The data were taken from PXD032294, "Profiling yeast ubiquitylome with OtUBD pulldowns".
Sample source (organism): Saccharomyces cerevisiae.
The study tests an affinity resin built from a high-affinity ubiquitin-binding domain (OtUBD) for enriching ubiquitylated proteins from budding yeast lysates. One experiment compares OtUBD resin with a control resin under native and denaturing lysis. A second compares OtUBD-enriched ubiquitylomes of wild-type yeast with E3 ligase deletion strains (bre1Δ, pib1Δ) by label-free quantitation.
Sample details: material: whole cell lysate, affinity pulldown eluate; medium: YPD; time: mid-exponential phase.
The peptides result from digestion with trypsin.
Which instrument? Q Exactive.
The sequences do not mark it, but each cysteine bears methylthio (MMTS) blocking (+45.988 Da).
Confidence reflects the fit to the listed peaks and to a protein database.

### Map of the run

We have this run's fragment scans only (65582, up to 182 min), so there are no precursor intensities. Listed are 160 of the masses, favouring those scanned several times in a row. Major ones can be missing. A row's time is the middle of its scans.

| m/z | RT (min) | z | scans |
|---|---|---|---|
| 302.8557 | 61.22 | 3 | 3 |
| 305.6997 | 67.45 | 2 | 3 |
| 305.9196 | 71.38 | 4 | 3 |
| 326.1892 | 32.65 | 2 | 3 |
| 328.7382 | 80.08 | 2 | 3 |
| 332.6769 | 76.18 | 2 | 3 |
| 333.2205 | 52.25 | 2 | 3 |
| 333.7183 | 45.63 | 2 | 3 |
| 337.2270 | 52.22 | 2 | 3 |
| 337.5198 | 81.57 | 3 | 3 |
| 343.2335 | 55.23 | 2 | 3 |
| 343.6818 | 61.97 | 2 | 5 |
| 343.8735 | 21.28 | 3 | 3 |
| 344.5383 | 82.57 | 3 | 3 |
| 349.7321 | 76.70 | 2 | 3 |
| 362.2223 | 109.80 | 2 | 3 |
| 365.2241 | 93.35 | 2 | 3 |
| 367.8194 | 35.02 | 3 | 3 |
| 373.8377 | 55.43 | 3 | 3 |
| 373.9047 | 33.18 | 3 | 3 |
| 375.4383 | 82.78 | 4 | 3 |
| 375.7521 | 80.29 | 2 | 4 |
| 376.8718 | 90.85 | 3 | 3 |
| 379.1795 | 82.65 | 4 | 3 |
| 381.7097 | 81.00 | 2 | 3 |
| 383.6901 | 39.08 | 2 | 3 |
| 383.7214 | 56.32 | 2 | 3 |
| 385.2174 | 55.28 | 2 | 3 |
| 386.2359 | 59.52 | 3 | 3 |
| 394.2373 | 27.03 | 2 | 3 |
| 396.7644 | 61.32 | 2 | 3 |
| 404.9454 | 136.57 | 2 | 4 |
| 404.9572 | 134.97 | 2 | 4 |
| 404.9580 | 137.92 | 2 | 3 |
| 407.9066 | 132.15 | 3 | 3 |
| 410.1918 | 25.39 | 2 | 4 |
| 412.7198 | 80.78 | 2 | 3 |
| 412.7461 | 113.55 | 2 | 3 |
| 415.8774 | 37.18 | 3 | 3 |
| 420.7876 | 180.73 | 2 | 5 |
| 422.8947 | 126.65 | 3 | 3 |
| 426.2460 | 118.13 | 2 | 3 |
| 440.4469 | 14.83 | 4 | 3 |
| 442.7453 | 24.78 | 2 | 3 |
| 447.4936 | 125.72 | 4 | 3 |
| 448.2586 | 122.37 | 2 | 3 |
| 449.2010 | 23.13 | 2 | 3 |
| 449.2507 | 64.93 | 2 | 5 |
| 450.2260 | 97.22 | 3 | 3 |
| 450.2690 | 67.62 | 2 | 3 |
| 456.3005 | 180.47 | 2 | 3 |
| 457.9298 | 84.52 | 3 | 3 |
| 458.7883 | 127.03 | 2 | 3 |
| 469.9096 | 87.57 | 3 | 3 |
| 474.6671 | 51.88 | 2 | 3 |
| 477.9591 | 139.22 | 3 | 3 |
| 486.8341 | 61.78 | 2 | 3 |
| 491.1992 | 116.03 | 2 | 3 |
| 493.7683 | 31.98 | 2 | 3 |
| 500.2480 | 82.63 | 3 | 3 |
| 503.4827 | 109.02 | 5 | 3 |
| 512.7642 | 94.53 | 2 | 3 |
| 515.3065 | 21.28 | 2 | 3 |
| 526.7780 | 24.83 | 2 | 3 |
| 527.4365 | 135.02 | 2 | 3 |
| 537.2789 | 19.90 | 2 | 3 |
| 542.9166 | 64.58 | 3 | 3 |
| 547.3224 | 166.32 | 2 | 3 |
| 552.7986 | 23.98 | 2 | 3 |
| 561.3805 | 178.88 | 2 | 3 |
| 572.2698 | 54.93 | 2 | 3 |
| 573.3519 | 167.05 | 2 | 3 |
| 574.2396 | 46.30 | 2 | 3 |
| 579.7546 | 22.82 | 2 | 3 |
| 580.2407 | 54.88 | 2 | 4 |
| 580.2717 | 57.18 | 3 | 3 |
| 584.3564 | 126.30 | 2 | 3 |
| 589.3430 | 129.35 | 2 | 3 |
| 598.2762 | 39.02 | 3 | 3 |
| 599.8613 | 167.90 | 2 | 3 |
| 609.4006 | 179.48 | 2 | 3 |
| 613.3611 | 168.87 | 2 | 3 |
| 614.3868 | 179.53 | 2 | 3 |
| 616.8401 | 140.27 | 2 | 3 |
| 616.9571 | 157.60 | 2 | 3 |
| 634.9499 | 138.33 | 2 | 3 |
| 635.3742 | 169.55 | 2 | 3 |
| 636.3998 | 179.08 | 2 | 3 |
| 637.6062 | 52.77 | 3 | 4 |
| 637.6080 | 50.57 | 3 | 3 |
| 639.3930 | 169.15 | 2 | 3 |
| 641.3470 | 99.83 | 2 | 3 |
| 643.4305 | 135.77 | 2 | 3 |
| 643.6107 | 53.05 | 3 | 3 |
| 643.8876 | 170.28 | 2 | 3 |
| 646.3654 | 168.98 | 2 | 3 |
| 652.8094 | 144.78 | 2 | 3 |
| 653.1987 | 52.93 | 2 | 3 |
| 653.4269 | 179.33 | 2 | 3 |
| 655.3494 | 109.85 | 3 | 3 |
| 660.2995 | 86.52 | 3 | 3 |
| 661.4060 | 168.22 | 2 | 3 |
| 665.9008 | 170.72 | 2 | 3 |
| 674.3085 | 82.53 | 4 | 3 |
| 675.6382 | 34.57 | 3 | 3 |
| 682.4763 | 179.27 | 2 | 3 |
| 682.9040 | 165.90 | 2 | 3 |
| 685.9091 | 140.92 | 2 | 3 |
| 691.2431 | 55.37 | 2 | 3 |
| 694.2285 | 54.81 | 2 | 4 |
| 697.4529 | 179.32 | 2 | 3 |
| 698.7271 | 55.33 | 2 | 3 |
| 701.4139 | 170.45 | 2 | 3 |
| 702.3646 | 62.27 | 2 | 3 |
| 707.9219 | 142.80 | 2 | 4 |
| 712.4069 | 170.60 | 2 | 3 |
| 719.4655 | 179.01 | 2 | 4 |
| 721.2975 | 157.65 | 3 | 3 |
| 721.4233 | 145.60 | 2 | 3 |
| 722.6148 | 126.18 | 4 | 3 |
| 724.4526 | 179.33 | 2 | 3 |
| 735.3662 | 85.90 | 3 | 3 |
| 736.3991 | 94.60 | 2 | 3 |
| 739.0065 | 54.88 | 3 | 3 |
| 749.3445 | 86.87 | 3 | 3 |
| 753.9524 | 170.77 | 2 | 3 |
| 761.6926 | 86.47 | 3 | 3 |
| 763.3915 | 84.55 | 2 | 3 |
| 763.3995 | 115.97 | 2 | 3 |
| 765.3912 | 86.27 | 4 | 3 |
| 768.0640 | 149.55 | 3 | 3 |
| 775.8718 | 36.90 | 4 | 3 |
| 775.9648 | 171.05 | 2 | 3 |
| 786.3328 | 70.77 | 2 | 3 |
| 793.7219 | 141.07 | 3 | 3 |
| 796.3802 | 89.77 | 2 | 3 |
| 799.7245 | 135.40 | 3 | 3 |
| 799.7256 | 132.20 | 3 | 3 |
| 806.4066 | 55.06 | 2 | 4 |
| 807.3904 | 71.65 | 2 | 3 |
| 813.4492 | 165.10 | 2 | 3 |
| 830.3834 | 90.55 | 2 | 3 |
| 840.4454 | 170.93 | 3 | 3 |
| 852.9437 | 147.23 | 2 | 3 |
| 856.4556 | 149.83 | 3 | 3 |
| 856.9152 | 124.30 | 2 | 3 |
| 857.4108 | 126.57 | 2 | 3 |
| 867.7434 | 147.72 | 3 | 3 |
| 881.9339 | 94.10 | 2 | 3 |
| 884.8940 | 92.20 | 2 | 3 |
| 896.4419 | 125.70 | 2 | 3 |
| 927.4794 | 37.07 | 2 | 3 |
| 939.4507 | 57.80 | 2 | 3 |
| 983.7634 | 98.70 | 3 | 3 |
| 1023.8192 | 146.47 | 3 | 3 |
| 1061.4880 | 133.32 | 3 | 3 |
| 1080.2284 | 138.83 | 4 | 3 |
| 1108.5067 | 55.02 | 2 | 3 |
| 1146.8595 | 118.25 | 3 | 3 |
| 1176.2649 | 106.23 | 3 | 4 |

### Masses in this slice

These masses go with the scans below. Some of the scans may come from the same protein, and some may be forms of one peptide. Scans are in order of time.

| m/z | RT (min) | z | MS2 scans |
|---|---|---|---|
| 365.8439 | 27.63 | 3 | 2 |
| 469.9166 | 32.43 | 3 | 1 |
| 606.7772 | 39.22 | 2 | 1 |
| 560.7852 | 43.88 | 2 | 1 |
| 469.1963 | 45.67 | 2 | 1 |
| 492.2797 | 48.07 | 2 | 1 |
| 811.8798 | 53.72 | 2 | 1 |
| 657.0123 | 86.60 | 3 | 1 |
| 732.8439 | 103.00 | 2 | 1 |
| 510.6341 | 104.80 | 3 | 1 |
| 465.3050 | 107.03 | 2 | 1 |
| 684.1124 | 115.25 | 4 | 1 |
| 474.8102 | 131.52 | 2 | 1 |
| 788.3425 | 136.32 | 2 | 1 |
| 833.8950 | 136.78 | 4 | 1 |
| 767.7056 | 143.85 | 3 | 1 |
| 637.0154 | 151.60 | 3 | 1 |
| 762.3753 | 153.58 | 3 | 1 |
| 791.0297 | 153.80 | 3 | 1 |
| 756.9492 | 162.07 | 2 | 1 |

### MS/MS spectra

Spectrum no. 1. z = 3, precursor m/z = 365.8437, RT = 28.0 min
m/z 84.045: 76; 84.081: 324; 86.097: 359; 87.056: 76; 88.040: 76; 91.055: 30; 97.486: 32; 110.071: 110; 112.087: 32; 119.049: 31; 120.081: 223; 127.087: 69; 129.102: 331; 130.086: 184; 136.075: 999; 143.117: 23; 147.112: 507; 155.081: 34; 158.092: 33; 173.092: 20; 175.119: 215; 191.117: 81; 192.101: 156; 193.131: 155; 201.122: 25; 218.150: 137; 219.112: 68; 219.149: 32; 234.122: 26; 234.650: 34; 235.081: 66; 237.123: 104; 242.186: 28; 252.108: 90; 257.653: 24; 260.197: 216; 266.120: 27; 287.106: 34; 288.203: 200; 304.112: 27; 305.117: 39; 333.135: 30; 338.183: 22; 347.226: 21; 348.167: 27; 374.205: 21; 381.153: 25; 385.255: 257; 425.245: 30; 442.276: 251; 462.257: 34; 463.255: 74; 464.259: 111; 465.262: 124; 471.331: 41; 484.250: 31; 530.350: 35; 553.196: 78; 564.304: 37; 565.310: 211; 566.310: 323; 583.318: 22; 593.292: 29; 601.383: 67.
Match: NHEDGTGPLR
Estimated confidence: 0.99
Alternatives: -
Protein: Chitin synthase 2 (CHS2, P14180)
Fragment annotation:
* 84.045 = immonium E-H2O
* 86.097 = immonium L/I
* 87.056 = a_1
* 88.040 = immonium D
* 110.071 = immonium H
* 112.087 = immonium R-NH3
* 158.092 = y_1-NH3
* 175.119 = y_1
* 193.131 = y_3++
* 235.081 = b_2-NH3
* 252.108 = b_2
* 288.203 = y_2
* 381.153 = b_3
* 385.255 = y_3
* 425.245 = y_4-NH3
* 442.276 = y_4
* 553.196 = b_5
* 583.318 = y_6-NH3

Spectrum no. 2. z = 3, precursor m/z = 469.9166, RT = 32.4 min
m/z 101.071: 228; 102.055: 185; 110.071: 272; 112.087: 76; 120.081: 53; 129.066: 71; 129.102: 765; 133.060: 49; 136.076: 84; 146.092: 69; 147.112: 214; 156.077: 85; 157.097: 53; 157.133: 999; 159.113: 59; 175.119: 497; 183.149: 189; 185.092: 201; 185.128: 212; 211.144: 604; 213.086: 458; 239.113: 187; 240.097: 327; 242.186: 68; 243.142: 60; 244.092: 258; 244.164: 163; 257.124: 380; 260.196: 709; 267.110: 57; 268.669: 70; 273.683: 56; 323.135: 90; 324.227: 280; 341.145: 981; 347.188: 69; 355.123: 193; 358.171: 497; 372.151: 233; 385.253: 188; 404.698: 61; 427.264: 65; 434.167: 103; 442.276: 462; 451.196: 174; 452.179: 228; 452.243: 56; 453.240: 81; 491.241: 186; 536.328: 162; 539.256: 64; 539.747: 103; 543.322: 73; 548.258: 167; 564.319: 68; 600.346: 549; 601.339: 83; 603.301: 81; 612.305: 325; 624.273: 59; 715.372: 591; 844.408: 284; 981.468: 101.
Against scan 1, the neutral mass is about 312.22 Da heavier. Recurring here: that scan's y_1, y_3 and y_4. Shifted by that mass: scan 1's b_2 to 564.319 (b_5 here).
Match: ALKNHEDGTGPLR
Estimated confidence: 0.99
Alternatives: -
Protein: Chitin synthase 2 (CHS2, P14180)
Fragment annotation:
* 102.055 = immonium E
* 110.071 = immonium H
* 112.087 = immonium R-NH3
* 157.133 = a_2
* 175.119 = y_1
* 185.128 = b_2
* 347.188 = b_6++
* 385.253 = y_3
* 404.698 = b_7++
* 427.264 = b_4
* 442.276 = y_4
* 491.241 = y_9++
* 536.328 = a_5
* 539.256 = y_10-H2O++
* 539.747 = y_10-NH3++
* 543.322 = y_5
* 548.258 = y_10++
* 564.319 = b_5
* 600.346 = y_6
* 603.301 = y_11-H2O++
* 612.305 = y_11++
* 715.372 = y_7
* 844.408 = y_8
* 981.468 = y_9

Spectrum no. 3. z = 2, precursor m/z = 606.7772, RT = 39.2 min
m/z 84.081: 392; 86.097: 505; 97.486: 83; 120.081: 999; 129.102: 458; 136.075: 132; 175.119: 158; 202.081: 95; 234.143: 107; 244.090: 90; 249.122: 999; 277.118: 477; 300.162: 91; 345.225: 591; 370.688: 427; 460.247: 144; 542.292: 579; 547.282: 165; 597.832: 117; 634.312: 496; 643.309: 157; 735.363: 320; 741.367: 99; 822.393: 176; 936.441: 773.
Match: FENSTSSN[Deamidated]GLR
Estimated confidence: 0.99
Alternatives: -
Protein: SAGA complex/NuA4 acetyltransferase complex subunit TRA1 (TRA1, P38811)
Fragment annotation:
* 86.097 = immonium L/I
* 120.081 = immonium F
* 175.119 = y_1
* 202.081 = int NS
* 244.090 = int EN
* 249.122 = a_2
* 277.118 = b_2
* 345.225 = y_3
* 460.247 = y_4
* 547.282 = y_5
* 634.312 = y_6
* 735.363 = y_7
* 822.393 = y_8
* 936.441 = y_9

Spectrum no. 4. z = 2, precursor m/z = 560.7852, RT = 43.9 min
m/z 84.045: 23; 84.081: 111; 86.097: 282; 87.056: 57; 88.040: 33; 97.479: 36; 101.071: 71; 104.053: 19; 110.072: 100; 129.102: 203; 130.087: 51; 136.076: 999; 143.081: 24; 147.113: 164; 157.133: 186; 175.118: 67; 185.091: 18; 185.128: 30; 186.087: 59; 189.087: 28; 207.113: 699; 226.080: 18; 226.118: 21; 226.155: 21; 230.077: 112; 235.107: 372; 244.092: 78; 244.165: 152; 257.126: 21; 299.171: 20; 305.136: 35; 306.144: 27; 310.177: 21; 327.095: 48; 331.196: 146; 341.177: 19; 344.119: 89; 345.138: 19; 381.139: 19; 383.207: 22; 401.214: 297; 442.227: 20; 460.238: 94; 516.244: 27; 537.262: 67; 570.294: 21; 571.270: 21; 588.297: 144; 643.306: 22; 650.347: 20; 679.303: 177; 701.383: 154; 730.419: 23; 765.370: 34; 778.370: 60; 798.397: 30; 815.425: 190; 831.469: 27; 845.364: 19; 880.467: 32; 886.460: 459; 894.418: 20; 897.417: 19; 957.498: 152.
Match: YAANLQESPK
Estimated confidence: 0.99
Alternatives: -
Protein: Chitin synthase 2 (CHS2, P14180)
Fragment annotation:
* 84.045 = immonium E-H2O
* 84.081 = immonium K-NH3
* 86.097 = immonium L/I
* 87.056 = immonium N
* 101.071 = immonium Q
* 129.102 = y_1-H2O
* 130.087 = y_1-NH3
* 136.076 = immonium Y
* 143.081 = int AA
* 147.113 = y_1
* 185.091 = int SP
* 186.087 = int AN
* 207.113 = a_2
* 226.155 = y_2-H2O
* 235.107 = b_2
* 244.165 = y_2
* 257.126 = int AAN
* 299.171 = int ANL
* 306.144 = b_3
* 331.196 = y_3
* 345.138 = int QES
* 442.227 = y_4-H2O
* 460.238 = y_4
* 516.244 = b_5-NH3
* 571.270 = y_5-NH3
* 588.297 = y_5
* 701.383 = y_6
* 798.397 = y_7-NH3
* 815.425 = y_7
* 886.460 = y_8
* 957.498 = y_9
Further peaks fit a co-eluting peptide: DNNVYDPER, 2+, precursor 561.25. Ions: y_1 175.118, b_2 230.077, b_3 344.119, y_3 401.214, y_5 679.303, y_6 778.370

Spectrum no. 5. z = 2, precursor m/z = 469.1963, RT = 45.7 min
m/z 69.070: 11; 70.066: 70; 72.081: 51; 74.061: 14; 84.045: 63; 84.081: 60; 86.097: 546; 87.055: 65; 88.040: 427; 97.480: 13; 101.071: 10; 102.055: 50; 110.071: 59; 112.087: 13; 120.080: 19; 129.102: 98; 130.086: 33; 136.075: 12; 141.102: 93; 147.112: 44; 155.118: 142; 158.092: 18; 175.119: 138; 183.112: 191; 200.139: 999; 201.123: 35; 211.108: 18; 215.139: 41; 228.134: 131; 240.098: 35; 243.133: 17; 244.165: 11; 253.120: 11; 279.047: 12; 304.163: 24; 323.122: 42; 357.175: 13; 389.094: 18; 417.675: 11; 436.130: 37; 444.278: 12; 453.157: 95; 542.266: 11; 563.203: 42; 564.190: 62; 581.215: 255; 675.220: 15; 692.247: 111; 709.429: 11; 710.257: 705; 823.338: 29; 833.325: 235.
Match: NIEQCER
Estimated confidence: 0.99
Alternatives: -
Protein: ER-derived vesicles protein ERV46 (ERV46, P39727)
Fragment annotation:
* 84.045 = immonium E-H2O
* 86.097 = immonium L/I
* 87.055 = a_1
* 101.071 = immonium Q
* 102.055 = immonium E
* 112.087 = immonium R-NH3
* 158.092 = y_1-NH3
* 175.119 = y_1
* 200.139 = a_2
* 211.108 = b_2-NH3
* 215.139 = int IE-CO
* 228.134 = b_2
* 243.133 = int IE
* 279.047 = int CE
* 304.163 = y_2
* 357.175 = b_3
* 436.130 = y_3-NH3
* 453.157 = y_3
* 563.203 = y_4-H2O
* 564.190 = y_4-NH3
* 581.215 = y_4
* 692.247 = y_5-H2O
* 710.257 = y_5
* 823.338 = y_6

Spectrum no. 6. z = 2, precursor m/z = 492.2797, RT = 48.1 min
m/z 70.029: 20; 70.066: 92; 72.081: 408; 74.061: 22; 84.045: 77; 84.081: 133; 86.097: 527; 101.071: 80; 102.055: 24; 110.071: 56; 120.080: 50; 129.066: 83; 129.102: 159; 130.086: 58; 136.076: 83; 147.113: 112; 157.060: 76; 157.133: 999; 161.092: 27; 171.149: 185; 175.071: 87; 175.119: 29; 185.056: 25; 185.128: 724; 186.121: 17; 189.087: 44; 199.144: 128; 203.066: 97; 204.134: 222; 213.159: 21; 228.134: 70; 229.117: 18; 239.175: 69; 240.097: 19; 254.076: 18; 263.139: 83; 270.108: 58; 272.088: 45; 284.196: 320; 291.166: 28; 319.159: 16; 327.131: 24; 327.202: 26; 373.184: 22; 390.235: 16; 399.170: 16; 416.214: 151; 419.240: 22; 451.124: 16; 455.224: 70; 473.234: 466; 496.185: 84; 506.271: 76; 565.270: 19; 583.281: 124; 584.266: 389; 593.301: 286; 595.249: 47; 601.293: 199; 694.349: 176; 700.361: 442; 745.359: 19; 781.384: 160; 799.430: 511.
Match: AIVVQGPDGK
Estimated confidence: 0.99
Alternatives: -
Protein: Chitin synthase 2 (CHS2, P14180)
Fragment annotation:
* 70.066 = immonium P
* 72.081 = immonium V
* 84.045 = immonium Q-NH3
* 84.081 = immonium K-NH3
* 86.097 = immonium L/I
* 101.071 = immonium Q
* 129.102 = y_1-H2O
* 130.086 = y_1-NH3
* 147.113 = y_1
* 157.133 = a_2
* 171.149 = int VV-CO
* 185.128 = b_2
* 199.144 = int VV
* 204.134 = y_2
* 213.159 = int IV
* 228.134 = int VQ
* 270.108 = int GPD
* 284.196 = b_3
* 319.159 = y_3
* 327.131 = int GPDG
* 327.202 = int VVQ
* 416.214 = y_4
* 455.224 = y_5-H2O
* 473.234 = y_5
* 583.281 = y_6-H2O
* 584.266 = y_6-NH3
* 601.293 = y_6
* 700.361 = y_7
* 799.430 = y_8

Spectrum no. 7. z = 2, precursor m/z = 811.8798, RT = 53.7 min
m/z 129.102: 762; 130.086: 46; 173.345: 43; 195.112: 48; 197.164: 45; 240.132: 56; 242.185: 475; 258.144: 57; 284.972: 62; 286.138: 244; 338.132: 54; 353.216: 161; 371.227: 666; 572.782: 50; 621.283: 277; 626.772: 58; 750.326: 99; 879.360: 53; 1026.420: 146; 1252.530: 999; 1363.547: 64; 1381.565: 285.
Match: LKEPEFEESSGNEK
Estimated confidence: 0.90
Alternatives: -
Protein: Chitin synthase 2 (CHS2, P14180)
Fragment annotation:
* 129.102 = y_1-H2O
* 130.086 = y_1-NH3
* 242.185 = b_2
* 258.144 = y_2-H2O
* 353.216 = b_3-H2O
* 371.227 = b_3
* 621.283 = y_6
* 626.772 = y_11++
* 750.326 = y_7
* 879.360 = y_8
* 1026.420 = y_9
* 1252.530 = y_11
* 1363.547 = y_12-H2O
* 1381.565 = y_12

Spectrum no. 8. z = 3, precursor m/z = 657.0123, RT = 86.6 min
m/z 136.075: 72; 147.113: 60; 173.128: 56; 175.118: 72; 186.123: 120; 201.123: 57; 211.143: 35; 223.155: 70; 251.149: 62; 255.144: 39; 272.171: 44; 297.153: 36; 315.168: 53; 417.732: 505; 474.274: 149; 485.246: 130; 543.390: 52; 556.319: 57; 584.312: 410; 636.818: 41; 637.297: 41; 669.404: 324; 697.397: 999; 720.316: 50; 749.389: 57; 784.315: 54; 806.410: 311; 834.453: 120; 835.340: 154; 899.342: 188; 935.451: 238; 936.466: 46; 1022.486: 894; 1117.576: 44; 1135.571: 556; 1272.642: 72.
Match: RAGEAVIHLSEGSNLYPR
Estimated confidence: 0.99
Alternatives: -
Protein: Chitin synthase 2 (CHS2, P14180)
Fragment annotation:
* 136.075 = immonium Y
* 173.128 = int LS-CO
* 175.118 = y_1
* 201.123 = int LS
* 223.155 = int IH-CO
* 251.149 = int IH
* 255.144 = y_2-NH3
* 272.171 = y_2
* 417.732 = b_8++
* 474.274 = b_9++
* 485.246 = b_5
* 556.319 = a_6
* 584.312 = b_6
* 636.818 = y_11++
* 669.404 = a_7
* 697.397 = b_7
* 749.389 = y_6
* 806.410 = y_7
* 834.453 = b_8
* 935.451 = y_8
* 1022.486 = y_9
* 1135.571 = y_10
* 1272.642 = y_11

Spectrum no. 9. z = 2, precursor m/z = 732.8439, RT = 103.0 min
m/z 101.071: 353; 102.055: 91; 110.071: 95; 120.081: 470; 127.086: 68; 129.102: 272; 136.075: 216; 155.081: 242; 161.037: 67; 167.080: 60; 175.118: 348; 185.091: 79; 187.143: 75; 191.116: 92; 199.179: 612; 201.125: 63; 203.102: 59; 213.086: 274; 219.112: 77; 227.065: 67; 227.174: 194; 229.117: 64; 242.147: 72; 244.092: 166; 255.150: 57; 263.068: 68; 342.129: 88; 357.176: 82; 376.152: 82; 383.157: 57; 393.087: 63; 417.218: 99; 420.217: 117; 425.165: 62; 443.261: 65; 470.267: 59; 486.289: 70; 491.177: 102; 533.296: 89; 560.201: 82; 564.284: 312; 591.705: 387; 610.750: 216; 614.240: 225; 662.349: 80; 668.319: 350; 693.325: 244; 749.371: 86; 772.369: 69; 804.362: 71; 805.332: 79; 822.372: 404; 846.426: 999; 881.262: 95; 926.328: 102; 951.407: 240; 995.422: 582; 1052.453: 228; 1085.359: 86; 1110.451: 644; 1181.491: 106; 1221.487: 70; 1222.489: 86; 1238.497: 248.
Match: LLQDCPSELSSAR
Estimated confidence: 0.99
Alternatives: -
Protein: SAGA complex/NuA4 acetyltransferase complex subunit TRA1 (TRA1, P38811)
Fragment annotation:
* 101.071 = immonium Q
* 102.055 = immonium E
* 175.118 = y_1
* 199.179 = a_2
* 227.174 = b_2
* 357.176 = int LQD
* 393.087 = int QDC
* 420.217 = y_4
* 533.296 = y_5
* 610.750 = y_11-H2O++
* 662.349 = y_6
* 749.371 = y_7
* 846.426 = y_8
* 995.422 = y_9
* 1110.451 = y_10
* 1221.487 = y_11-NH3
* 1222.489 = y_11-NH3 iso1
* 1238.497 = y_11
Further peaks fit a co-eluting peptide: M[Oxidation]DLDSINPDETEEEFQNR, 3+, precursor 733.31. Ions: b_2 263.068, b_3 376.152, y_3 417.218, b_4 491.177, y_4 564.284, y_5 693.325, b_7 805.332, y_6 822.372, y_7 951.407, y_8 1052.453, y_9 1181.491

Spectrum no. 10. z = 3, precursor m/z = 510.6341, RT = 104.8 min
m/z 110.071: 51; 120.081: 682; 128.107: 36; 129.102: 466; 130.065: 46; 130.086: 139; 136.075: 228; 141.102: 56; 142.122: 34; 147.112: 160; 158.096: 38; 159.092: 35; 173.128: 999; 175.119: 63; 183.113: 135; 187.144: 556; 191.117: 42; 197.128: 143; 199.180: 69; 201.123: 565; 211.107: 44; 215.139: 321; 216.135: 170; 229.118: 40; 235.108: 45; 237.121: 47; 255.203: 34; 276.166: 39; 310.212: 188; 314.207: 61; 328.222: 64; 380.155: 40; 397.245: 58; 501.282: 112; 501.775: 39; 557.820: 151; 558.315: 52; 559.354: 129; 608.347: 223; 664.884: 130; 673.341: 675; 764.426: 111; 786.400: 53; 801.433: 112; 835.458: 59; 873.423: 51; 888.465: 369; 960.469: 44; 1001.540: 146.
Match: SIITLLSKPYHTR at M+1
Estimated confidence: 0.99
Alternatives: -
Protein: SAGA complex/NuA4 acetyltransferase complex subunit TRA1 (TRA1, P38811)
Fragment annotation:
* 110.071 = immonium H
* 136.075 = immonium Y
* 173.128 = a_2
* 175.119 = y_1
* 183.113 = b_2-H2O
* 187.144 = int IT-CO
* 197.128 = int IT-H2O
* 201.123 = b_2
* 215.139 = int IT
* 216.135 = int SK
* 276.166 = y_2
* 310.212 = int IIT-H2O
* 314.207 = b_3
* 328.222 = int IIT
* 397.245 = b_4-H2O
* 501.282 = y_8++
* 557.820 = y_9++
* 608.347 = y_10++
* 664.884 = y_11++
* 673.341 = y_5
* 801.433 = y_6
* 888.465 = y_7
* 1001.540 = y_8

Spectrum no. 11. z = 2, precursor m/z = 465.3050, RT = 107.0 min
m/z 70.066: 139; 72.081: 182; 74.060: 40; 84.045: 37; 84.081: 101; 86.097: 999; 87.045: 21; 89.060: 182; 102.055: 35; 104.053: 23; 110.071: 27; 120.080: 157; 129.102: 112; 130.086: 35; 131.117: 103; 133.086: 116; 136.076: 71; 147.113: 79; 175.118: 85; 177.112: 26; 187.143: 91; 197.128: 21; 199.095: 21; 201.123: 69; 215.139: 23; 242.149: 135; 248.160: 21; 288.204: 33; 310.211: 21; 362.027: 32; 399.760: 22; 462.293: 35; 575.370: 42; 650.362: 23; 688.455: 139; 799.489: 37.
Match: IQLLTLTK
Estimated confidence: 0.99
Alternatives: -
Protein: DNA polymerase alpha catalytic subunit A (POL1, P13382)
Fragment annotation:
* 74.060 = immonium T
* 84.045 = immonium Q-NH3
* 84.081 = immonium K-NH3
* 86.097 = immonium L/I
* 129.102 = y_1-H2O
* 130.086 = y_1-NH3
* 147.113 = y_1
* 187.143 = int LT-CO
* 197.128 = int LT-H2O
* 215.139 = int LT
* 242.149 = b_2
* 248.160 = y_2
* 399.760 = y_7-H2O++
* 462.293 = y_4
* 575.370 = y_5
* 688.455 = y_6
* 799.489 = y_7-NH3

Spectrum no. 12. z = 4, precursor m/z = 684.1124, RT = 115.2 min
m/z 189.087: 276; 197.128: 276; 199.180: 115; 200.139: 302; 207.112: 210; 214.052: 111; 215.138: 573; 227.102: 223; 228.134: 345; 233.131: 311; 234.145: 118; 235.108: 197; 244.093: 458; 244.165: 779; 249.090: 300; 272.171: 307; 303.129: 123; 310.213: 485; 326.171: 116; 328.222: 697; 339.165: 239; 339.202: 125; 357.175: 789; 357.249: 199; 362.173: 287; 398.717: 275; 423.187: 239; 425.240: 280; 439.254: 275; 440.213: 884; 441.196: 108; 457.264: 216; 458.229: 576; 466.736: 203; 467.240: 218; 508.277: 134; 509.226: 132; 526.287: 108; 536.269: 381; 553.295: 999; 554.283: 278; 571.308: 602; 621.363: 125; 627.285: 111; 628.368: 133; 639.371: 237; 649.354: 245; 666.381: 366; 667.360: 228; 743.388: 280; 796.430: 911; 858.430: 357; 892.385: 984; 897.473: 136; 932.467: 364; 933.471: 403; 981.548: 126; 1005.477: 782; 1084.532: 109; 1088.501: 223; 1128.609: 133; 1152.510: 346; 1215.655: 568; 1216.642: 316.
Match: TSNLNFNHIINHLSFGKPIQSHSK
Estimated confidence: 0.90
Alternatives: -
Protein: ER-derived vesicles protein ERV46 (ERV46, P39727)
Fragment annotation:
* 189.087 = b_2
* 234.145 = y_2
* 303.129 = b_3
* 398.717 = y_7++
* 458.229 = y_4
* 796.430 = y_7
* 981.548 = y_9
* 1128.609 = y_10
* 1215.655 = y_11

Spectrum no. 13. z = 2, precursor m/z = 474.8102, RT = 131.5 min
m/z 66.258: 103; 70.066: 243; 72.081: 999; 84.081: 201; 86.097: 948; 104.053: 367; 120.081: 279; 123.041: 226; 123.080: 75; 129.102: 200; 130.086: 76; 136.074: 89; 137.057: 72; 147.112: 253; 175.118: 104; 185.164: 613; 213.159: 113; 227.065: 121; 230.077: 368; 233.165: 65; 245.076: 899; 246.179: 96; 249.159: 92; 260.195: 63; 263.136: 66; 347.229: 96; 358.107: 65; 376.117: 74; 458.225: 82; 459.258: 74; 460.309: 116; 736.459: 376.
Match: VLYILSLK
Estimated confidence: 0.99
Alternatives: -
Protein: SAGA complex/NuA4 acetyltransferase complex subunit TRA1 (TRA1, P38811)
Fragment annotation:
* 72.081 = immonium V
* 84.081 = immonium K-NH3
* 86.097 = immonium L/I
* 129.102 = y_1-H2O
* 130.086 = y_1-NH3
* 136.074 = immonium Y
* 147.112 = y_1
* 185.164 = a_2
* 213.159 = b_2
* 260.195 = y_2
* 347.229 = y_3
* 460.309 = y_4
* 736.459 = y_6

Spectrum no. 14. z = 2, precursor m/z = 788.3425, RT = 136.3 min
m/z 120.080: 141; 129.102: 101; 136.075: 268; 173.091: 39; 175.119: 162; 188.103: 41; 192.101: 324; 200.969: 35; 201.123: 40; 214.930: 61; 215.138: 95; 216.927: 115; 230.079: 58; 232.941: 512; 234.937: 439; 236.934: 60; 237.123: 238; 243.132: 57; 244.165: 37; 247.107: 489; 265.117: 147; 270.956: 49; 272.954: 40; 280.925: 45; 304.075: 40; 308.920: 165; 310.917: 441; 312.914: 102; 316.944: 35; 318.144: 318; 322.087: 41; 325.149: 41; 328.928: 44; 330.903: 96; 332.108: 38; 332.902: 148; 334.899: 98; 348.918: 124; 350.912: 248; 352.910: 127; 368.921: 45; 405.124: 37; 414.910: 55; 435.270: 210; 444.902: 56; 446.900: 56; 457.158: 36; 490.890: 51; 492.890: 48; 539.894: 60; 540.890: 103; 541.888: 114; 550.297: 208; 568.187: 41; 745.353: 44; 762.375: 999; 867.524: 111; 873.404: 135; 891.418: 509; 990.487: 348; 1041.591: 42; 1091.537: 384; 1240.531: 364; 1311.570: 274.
Match: YTACTVEPDDFLR
Estimated confidence: 0.99
Alternatives: -
Protein: Chitin synthase 2 (CHS2, P14180)
Fragment annotation:
* 120.080 = immonium F
* 136.075 = immonium Y
* 173.091 = int TA
* 175.119 = y_1
* 201.123 = int TV
* 237.123 = a_2
* 247.107 = b_2-H2O
* 265.117 = b_2
* 304.075 = int TAC-H2O
* 318.144 = b_3-H2O
* 322.087 = int TAC
* 435.270 = y_3
* 457.158 = int EPDD
* 550.297 = y_4
* 568.187 = b_5-H2O
* 745.353 = y_6-NH3
* 762.375 = y_6
* 873.404 = y_7-H2O
* 891.418 = y_7
* 990.487 = y_8
* 1091.537 = y_9
* 1240.531 = y_10
* 1311.570 = y_11

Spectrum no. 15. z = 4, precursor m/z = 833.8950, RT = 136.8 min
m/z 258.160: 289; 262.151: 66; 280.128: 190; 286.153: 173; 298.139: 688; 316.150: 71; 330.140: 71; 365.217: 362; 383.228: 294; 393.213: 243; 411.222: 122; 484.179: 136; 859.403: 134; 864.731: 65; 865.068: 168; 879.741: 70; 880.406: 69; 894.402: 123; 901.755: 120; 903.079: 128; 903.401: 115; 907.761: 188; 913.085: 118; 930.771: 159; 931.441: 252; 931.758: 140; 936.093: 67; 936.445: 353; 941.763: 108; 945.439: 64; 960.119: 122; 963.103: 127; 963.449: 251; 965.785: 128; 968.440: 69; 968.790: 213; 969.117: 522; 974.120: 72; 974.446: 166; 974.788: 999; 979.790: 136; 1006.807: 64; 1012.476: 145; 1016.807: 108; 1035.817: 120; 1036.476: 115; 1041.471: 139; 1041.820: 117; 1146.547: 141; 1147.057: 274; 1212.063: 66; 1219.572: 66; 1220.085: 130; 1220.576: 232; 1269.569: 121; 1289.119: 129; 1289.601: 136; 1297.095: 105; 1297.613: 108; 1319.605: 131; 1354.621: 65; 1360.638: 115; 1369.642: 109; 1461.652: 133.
Match: none found

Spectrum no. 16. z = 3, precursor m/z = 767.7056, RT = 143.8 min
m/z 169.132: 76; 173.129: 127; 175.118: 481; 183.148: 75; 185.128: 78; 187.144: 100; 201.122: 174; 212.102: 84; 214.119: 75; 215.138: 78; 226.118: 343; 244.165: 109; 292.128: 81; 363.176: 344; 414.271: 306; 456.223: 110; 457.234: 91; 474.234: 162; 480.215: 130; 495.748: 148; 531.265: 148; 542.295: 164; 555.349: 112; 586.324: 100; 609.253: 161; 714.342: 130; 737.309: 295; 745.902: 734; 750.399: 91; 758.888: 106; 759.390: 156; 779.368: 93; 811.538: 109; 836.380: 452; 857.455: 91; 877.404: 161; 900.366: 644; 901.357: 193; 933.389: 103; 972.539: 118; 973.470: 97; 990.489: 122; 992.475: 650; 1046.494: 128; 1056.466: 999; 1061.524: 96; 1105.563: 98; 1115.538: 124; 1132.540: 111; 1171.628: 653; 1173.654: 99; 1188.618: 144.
Match: VNQGSLDYLAALGVYQEDM[Oxidation]AK
Estimated confidence: 0.99
Alternatives: -
Protein: Chitin synthase 2 (CHS2, P14180)
Fragment annotation:
* 201.122 = y_2-NH3
* 214.119 = b_2
* 480.215 = y_4
* 609.253 = y_5
* 714.342 = b_7
* 737.309 = y_6
* 836.380 = y_7-CH4SO
* 877.404 = b_8
* 900.366 = y_7
* 973.470 = b_9-NH3
* 990.489 = b_9
* 1056.466 = y_9
* 1061.524 = b_10
* 1115.538 = b_11-NH3

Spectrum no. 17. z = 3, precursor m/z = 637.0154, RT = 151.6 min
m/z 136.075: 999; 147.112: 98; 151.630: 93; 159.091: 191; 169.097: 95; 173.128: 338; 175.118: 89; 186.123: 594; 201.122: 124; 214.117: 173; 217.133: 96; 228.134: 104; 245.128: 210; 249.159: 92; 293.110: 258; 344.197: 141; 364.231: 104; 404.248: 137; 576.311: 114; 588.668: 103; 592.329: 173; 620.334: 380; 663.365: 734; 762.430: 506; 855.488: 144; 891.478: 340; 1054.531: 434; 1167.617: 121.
Match: NVINSTLIYEVATSGSLK
Estimated confidence: 0.99
Alternatives: -
Protein: SAGA complex/NuA4 acetyltransferase complex subunit TRA1 (TRA1, P38811)
Fragment annotation:
* 136.075 = immonium Y
* 147.112 = y_1
* 173.128 = int SL-CO
* 186.123 = a_2
* 201.122 = int SL
* 214.117 = b_2
* 228.134 = int IN
* 293.110 = int YE
* 404.248 = y_4
* 592.329 = y_6
* 663.365 = y_7
* 762.430 = y_8
* 855.488 = b_8
* 891.478 = y_9
* 1054.531 = y_10
* 1167.617 = y_11

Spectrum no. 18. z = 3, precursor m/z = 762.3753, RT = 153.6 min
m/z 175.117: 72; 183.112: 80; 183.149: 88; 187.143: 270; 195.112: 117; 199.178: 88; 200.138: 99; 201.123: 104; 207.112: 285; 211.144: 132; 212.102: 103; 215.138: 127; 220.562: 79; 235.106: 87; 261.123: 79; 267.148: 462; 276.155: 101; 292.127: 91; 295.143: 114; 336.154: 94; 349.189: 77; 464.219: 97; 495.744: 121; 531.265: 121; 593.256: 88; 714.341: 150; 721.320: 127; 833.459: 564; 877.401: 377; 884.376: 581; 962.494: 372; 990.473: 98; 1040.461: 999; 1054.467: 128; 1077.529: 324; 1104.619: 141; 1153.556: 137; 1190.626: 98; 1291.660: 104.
Compared with scan 16, the neutral mass is about 15.99 Da lighter. Shared peaks include scan 16's b_7, b_8 and b_9. Shifted by that mass: scan 16's y_4 to 464.219, y_5 to 593.256, y_6 to 721.320, y_7 to 884.376, y_9 to 1040.461.
Match: VNQGSLDYLAALGVYQEDMAK
Estimated confidence: 0.99
Alternatives: -
Protein: Chitin synthase 2 (CHS2, P14180)
Fragment annotation:
* 200.138 = y_2-H2O
* 201.123 = y_2-NH3
* 349.189 = y_3
* 464.219 = y_4
* 593.256 = y_5
* 714.341 = b_7
* 721.320 = y_6
* 877.401 = b_8
* 884.376 = y_7
* 962.494 = a_9
* 990.473 = b_9
* 1040.461 = y_9
* 1153.556 = y_10

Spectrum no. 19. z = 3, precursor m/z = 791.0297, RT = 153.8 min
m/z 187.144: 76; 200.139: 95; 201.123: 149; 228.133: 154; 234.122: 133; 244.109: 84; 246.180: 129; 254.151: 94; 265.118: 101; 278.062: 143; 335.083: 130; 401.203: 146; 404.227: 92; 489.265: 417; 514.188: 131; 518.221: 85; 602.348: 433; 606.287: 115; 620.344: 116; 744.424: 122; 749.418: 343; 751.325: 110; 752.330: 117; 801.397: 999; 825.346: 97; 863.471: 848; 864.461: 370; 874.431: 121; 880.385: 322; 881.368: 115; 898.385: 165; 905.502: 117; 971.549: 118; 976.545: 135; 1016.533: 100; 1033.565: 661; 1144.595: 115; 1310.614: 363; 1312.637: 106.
Match: EYKDTNFYCQGINFINEVK
Estimated confidence: 0.99
Alternatives: -
Protein: Serine/threonine-protein phosphatase 2A activator 1 (RRD1, P40454)
Fragment annotation:
* 200.139 = int IN-CO
* 228.133 = int IN
* 246.180 = y_2
* 265.118 = a_2
* 278.062 = int CQ
* 335.083 = int CQG
* 489.265 = y_4
* 518.221 = b_4-H2O
* 602.348 = y_5
* 749.418 = y_6
* 751.325 = b_6
* 863.471 = y_7
* 880.385 = b_7-H2O
* 881.368 = b_7-NH3
* 898.385 = b_7
* 976.545 = y_8
* 1016.533 = y_9-NH3
* 1033.565 = y_9
* 1144.595 = y_10-NH3
* 1310.614 = y_11

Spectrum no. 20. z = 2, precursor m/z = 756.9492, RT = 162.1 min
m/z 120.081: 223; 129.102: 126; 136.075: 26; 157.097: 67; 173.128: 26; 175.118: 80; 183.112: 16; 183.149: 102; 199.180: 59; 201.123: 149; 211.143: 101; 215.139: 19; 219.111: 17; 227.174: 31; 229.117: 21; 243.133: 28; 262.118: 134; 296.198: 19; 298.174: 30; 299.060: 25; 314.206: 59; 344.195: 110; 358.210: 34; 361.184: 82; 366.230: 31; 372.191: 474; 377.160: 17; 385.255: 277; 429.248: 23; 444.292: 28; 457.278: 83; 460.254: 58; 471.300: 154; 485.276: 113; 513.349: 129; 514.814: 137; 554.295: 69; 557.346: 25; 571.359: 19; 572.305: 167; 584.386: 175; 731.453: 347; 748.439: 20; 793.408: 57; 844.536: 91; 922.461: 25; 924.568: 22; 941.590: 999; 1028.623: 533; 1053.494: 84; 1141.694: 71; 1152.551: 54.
Match: [Gln->pyro-Glu]-QFLLSPIFAKPLR
Estimated confidence: 0.99
Alternatives: -
Protein: SAGA complex/NuA4 acetyltransferase complex subunit TRA1 (TRA1, P38811)
Fragment annotation:
* 120.081 = immonium F
* 173.128 = int LS-CO
* 175.118 = y_1
* 183.112 = int LS-H2O
* 183.149 = int PI-CO
* 199.180 = int LL-CO
* 201.123 = int LS
* 211.143 = int PI
* 219.111 = int FA
* 227.174 = int LL
* 296.198 = int LLS-H2O
* 298.174 = int LSP
* 314.206 = int LLS
* 344.195 = a_3
* 358.210 = int PIF
* 366.230 = y_6++
* 372.191 = b_3
* 385.255 = y_3
* 429.248 = int PIFA
* 457.278 = a_4
* 471.300 = y_8++
* 485.276 = b_4
* 513.349 = y_4
* 514.814 = y_9++
* 554.295 = b_5-H2O
* 557.346 = int PIFAK
* 571.359 = y_10++
* 572.305 = b_5
* 584.386 = y_5
* 731.453 = y_6
* 748.439 = precursor-NH3++
* 844.536 = y_7
* 924.568 = y_8-NH3
* 941.590 = y_8
* 1028.623 = y_9

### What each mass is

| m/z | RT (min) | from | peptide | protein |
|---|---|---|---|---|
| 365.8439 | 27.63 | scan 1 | NHEDGTGPLR | CHS2 |
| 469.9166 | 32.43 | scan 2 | ALKNHEDGTGPLR | CHS2 |
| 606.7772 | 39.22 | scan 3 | FENSTSSN[Deamidated]GLR | TRA1 |
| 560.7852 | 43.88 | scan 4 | YAANLQESPK | CHS2 |
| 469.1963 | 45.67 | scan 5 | NIEQCER | ERV46 |
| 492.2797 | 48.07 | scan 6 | AIVVQGPDGK | CHS2 |
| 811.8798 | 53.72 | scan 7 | LKEPEFEESSGNEK | CHS2 |
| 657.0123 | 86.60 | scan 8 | RAGEAVIHLSEGSNLYPR | CHS2 |
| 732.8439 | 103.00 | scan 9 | LLQDCPSELSSAR | TRA1 |
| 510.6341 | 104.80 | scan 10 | SIITLLSKPYHTR at M+1 | TRA1 |
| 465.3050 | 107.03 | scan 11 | IQLLTLTK | POL1 |
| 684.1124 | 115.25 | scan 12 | TSNLNFNHIINHLSFGKPIQSHSK | ERV46 |
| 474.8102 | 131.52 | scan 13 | VLYILSLK | TRA1 |
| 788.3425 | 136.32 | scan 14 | YTACTVEPDDFLR | CHS2 |
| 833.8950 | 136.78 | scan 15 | unassigned | - |
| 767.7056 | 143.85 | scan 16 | VNQGSLDYLAALGVYQEDM[Oxidation]AK | CHS2 |
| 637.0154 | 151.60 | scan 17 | NVINSTLIYEVATSGSLK | TRA1 |
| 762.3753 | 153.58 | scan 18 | VNQGSLDYLAALGVYQEDMAK | CHS2 |
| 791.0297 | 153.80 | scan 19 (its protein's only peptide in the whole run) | EYKDTNFYCQGINFINEVK | RRD1 (rests on one peptide) |
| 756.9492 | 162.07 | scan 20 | [Gln->pyro-Glu]-QFLLSPIFAKPLR | TRA1 |

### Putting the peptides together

- Scans 1, 2, 4, 6, 7, 8, 14, 16 and 18: 8 peptides of Chitin synthase 2 (CHS2, P14180). These scans cover residues 93-120, 264-276, 349-369, 525-537, 818-827 and 849-862 of its 963 residues.
- Scans 3, 9, 10, 13, 17 and 20: 6 peptides of SAGA complex/NuA4 acetyltransferase complex subunit TRA1 (TRA1, P38811). These scans cover residues 205-215, 332-344, 1331-1343, 1805-1822, 2314-2321 and 2582-2594 of its 3744 residues.
- Scans 5 and 12: 2 peptides of ER-derived vesicles protein ERV46 (ERV46, P39727). These scans cover residues 185-191 and 245-268 of its 415 residues.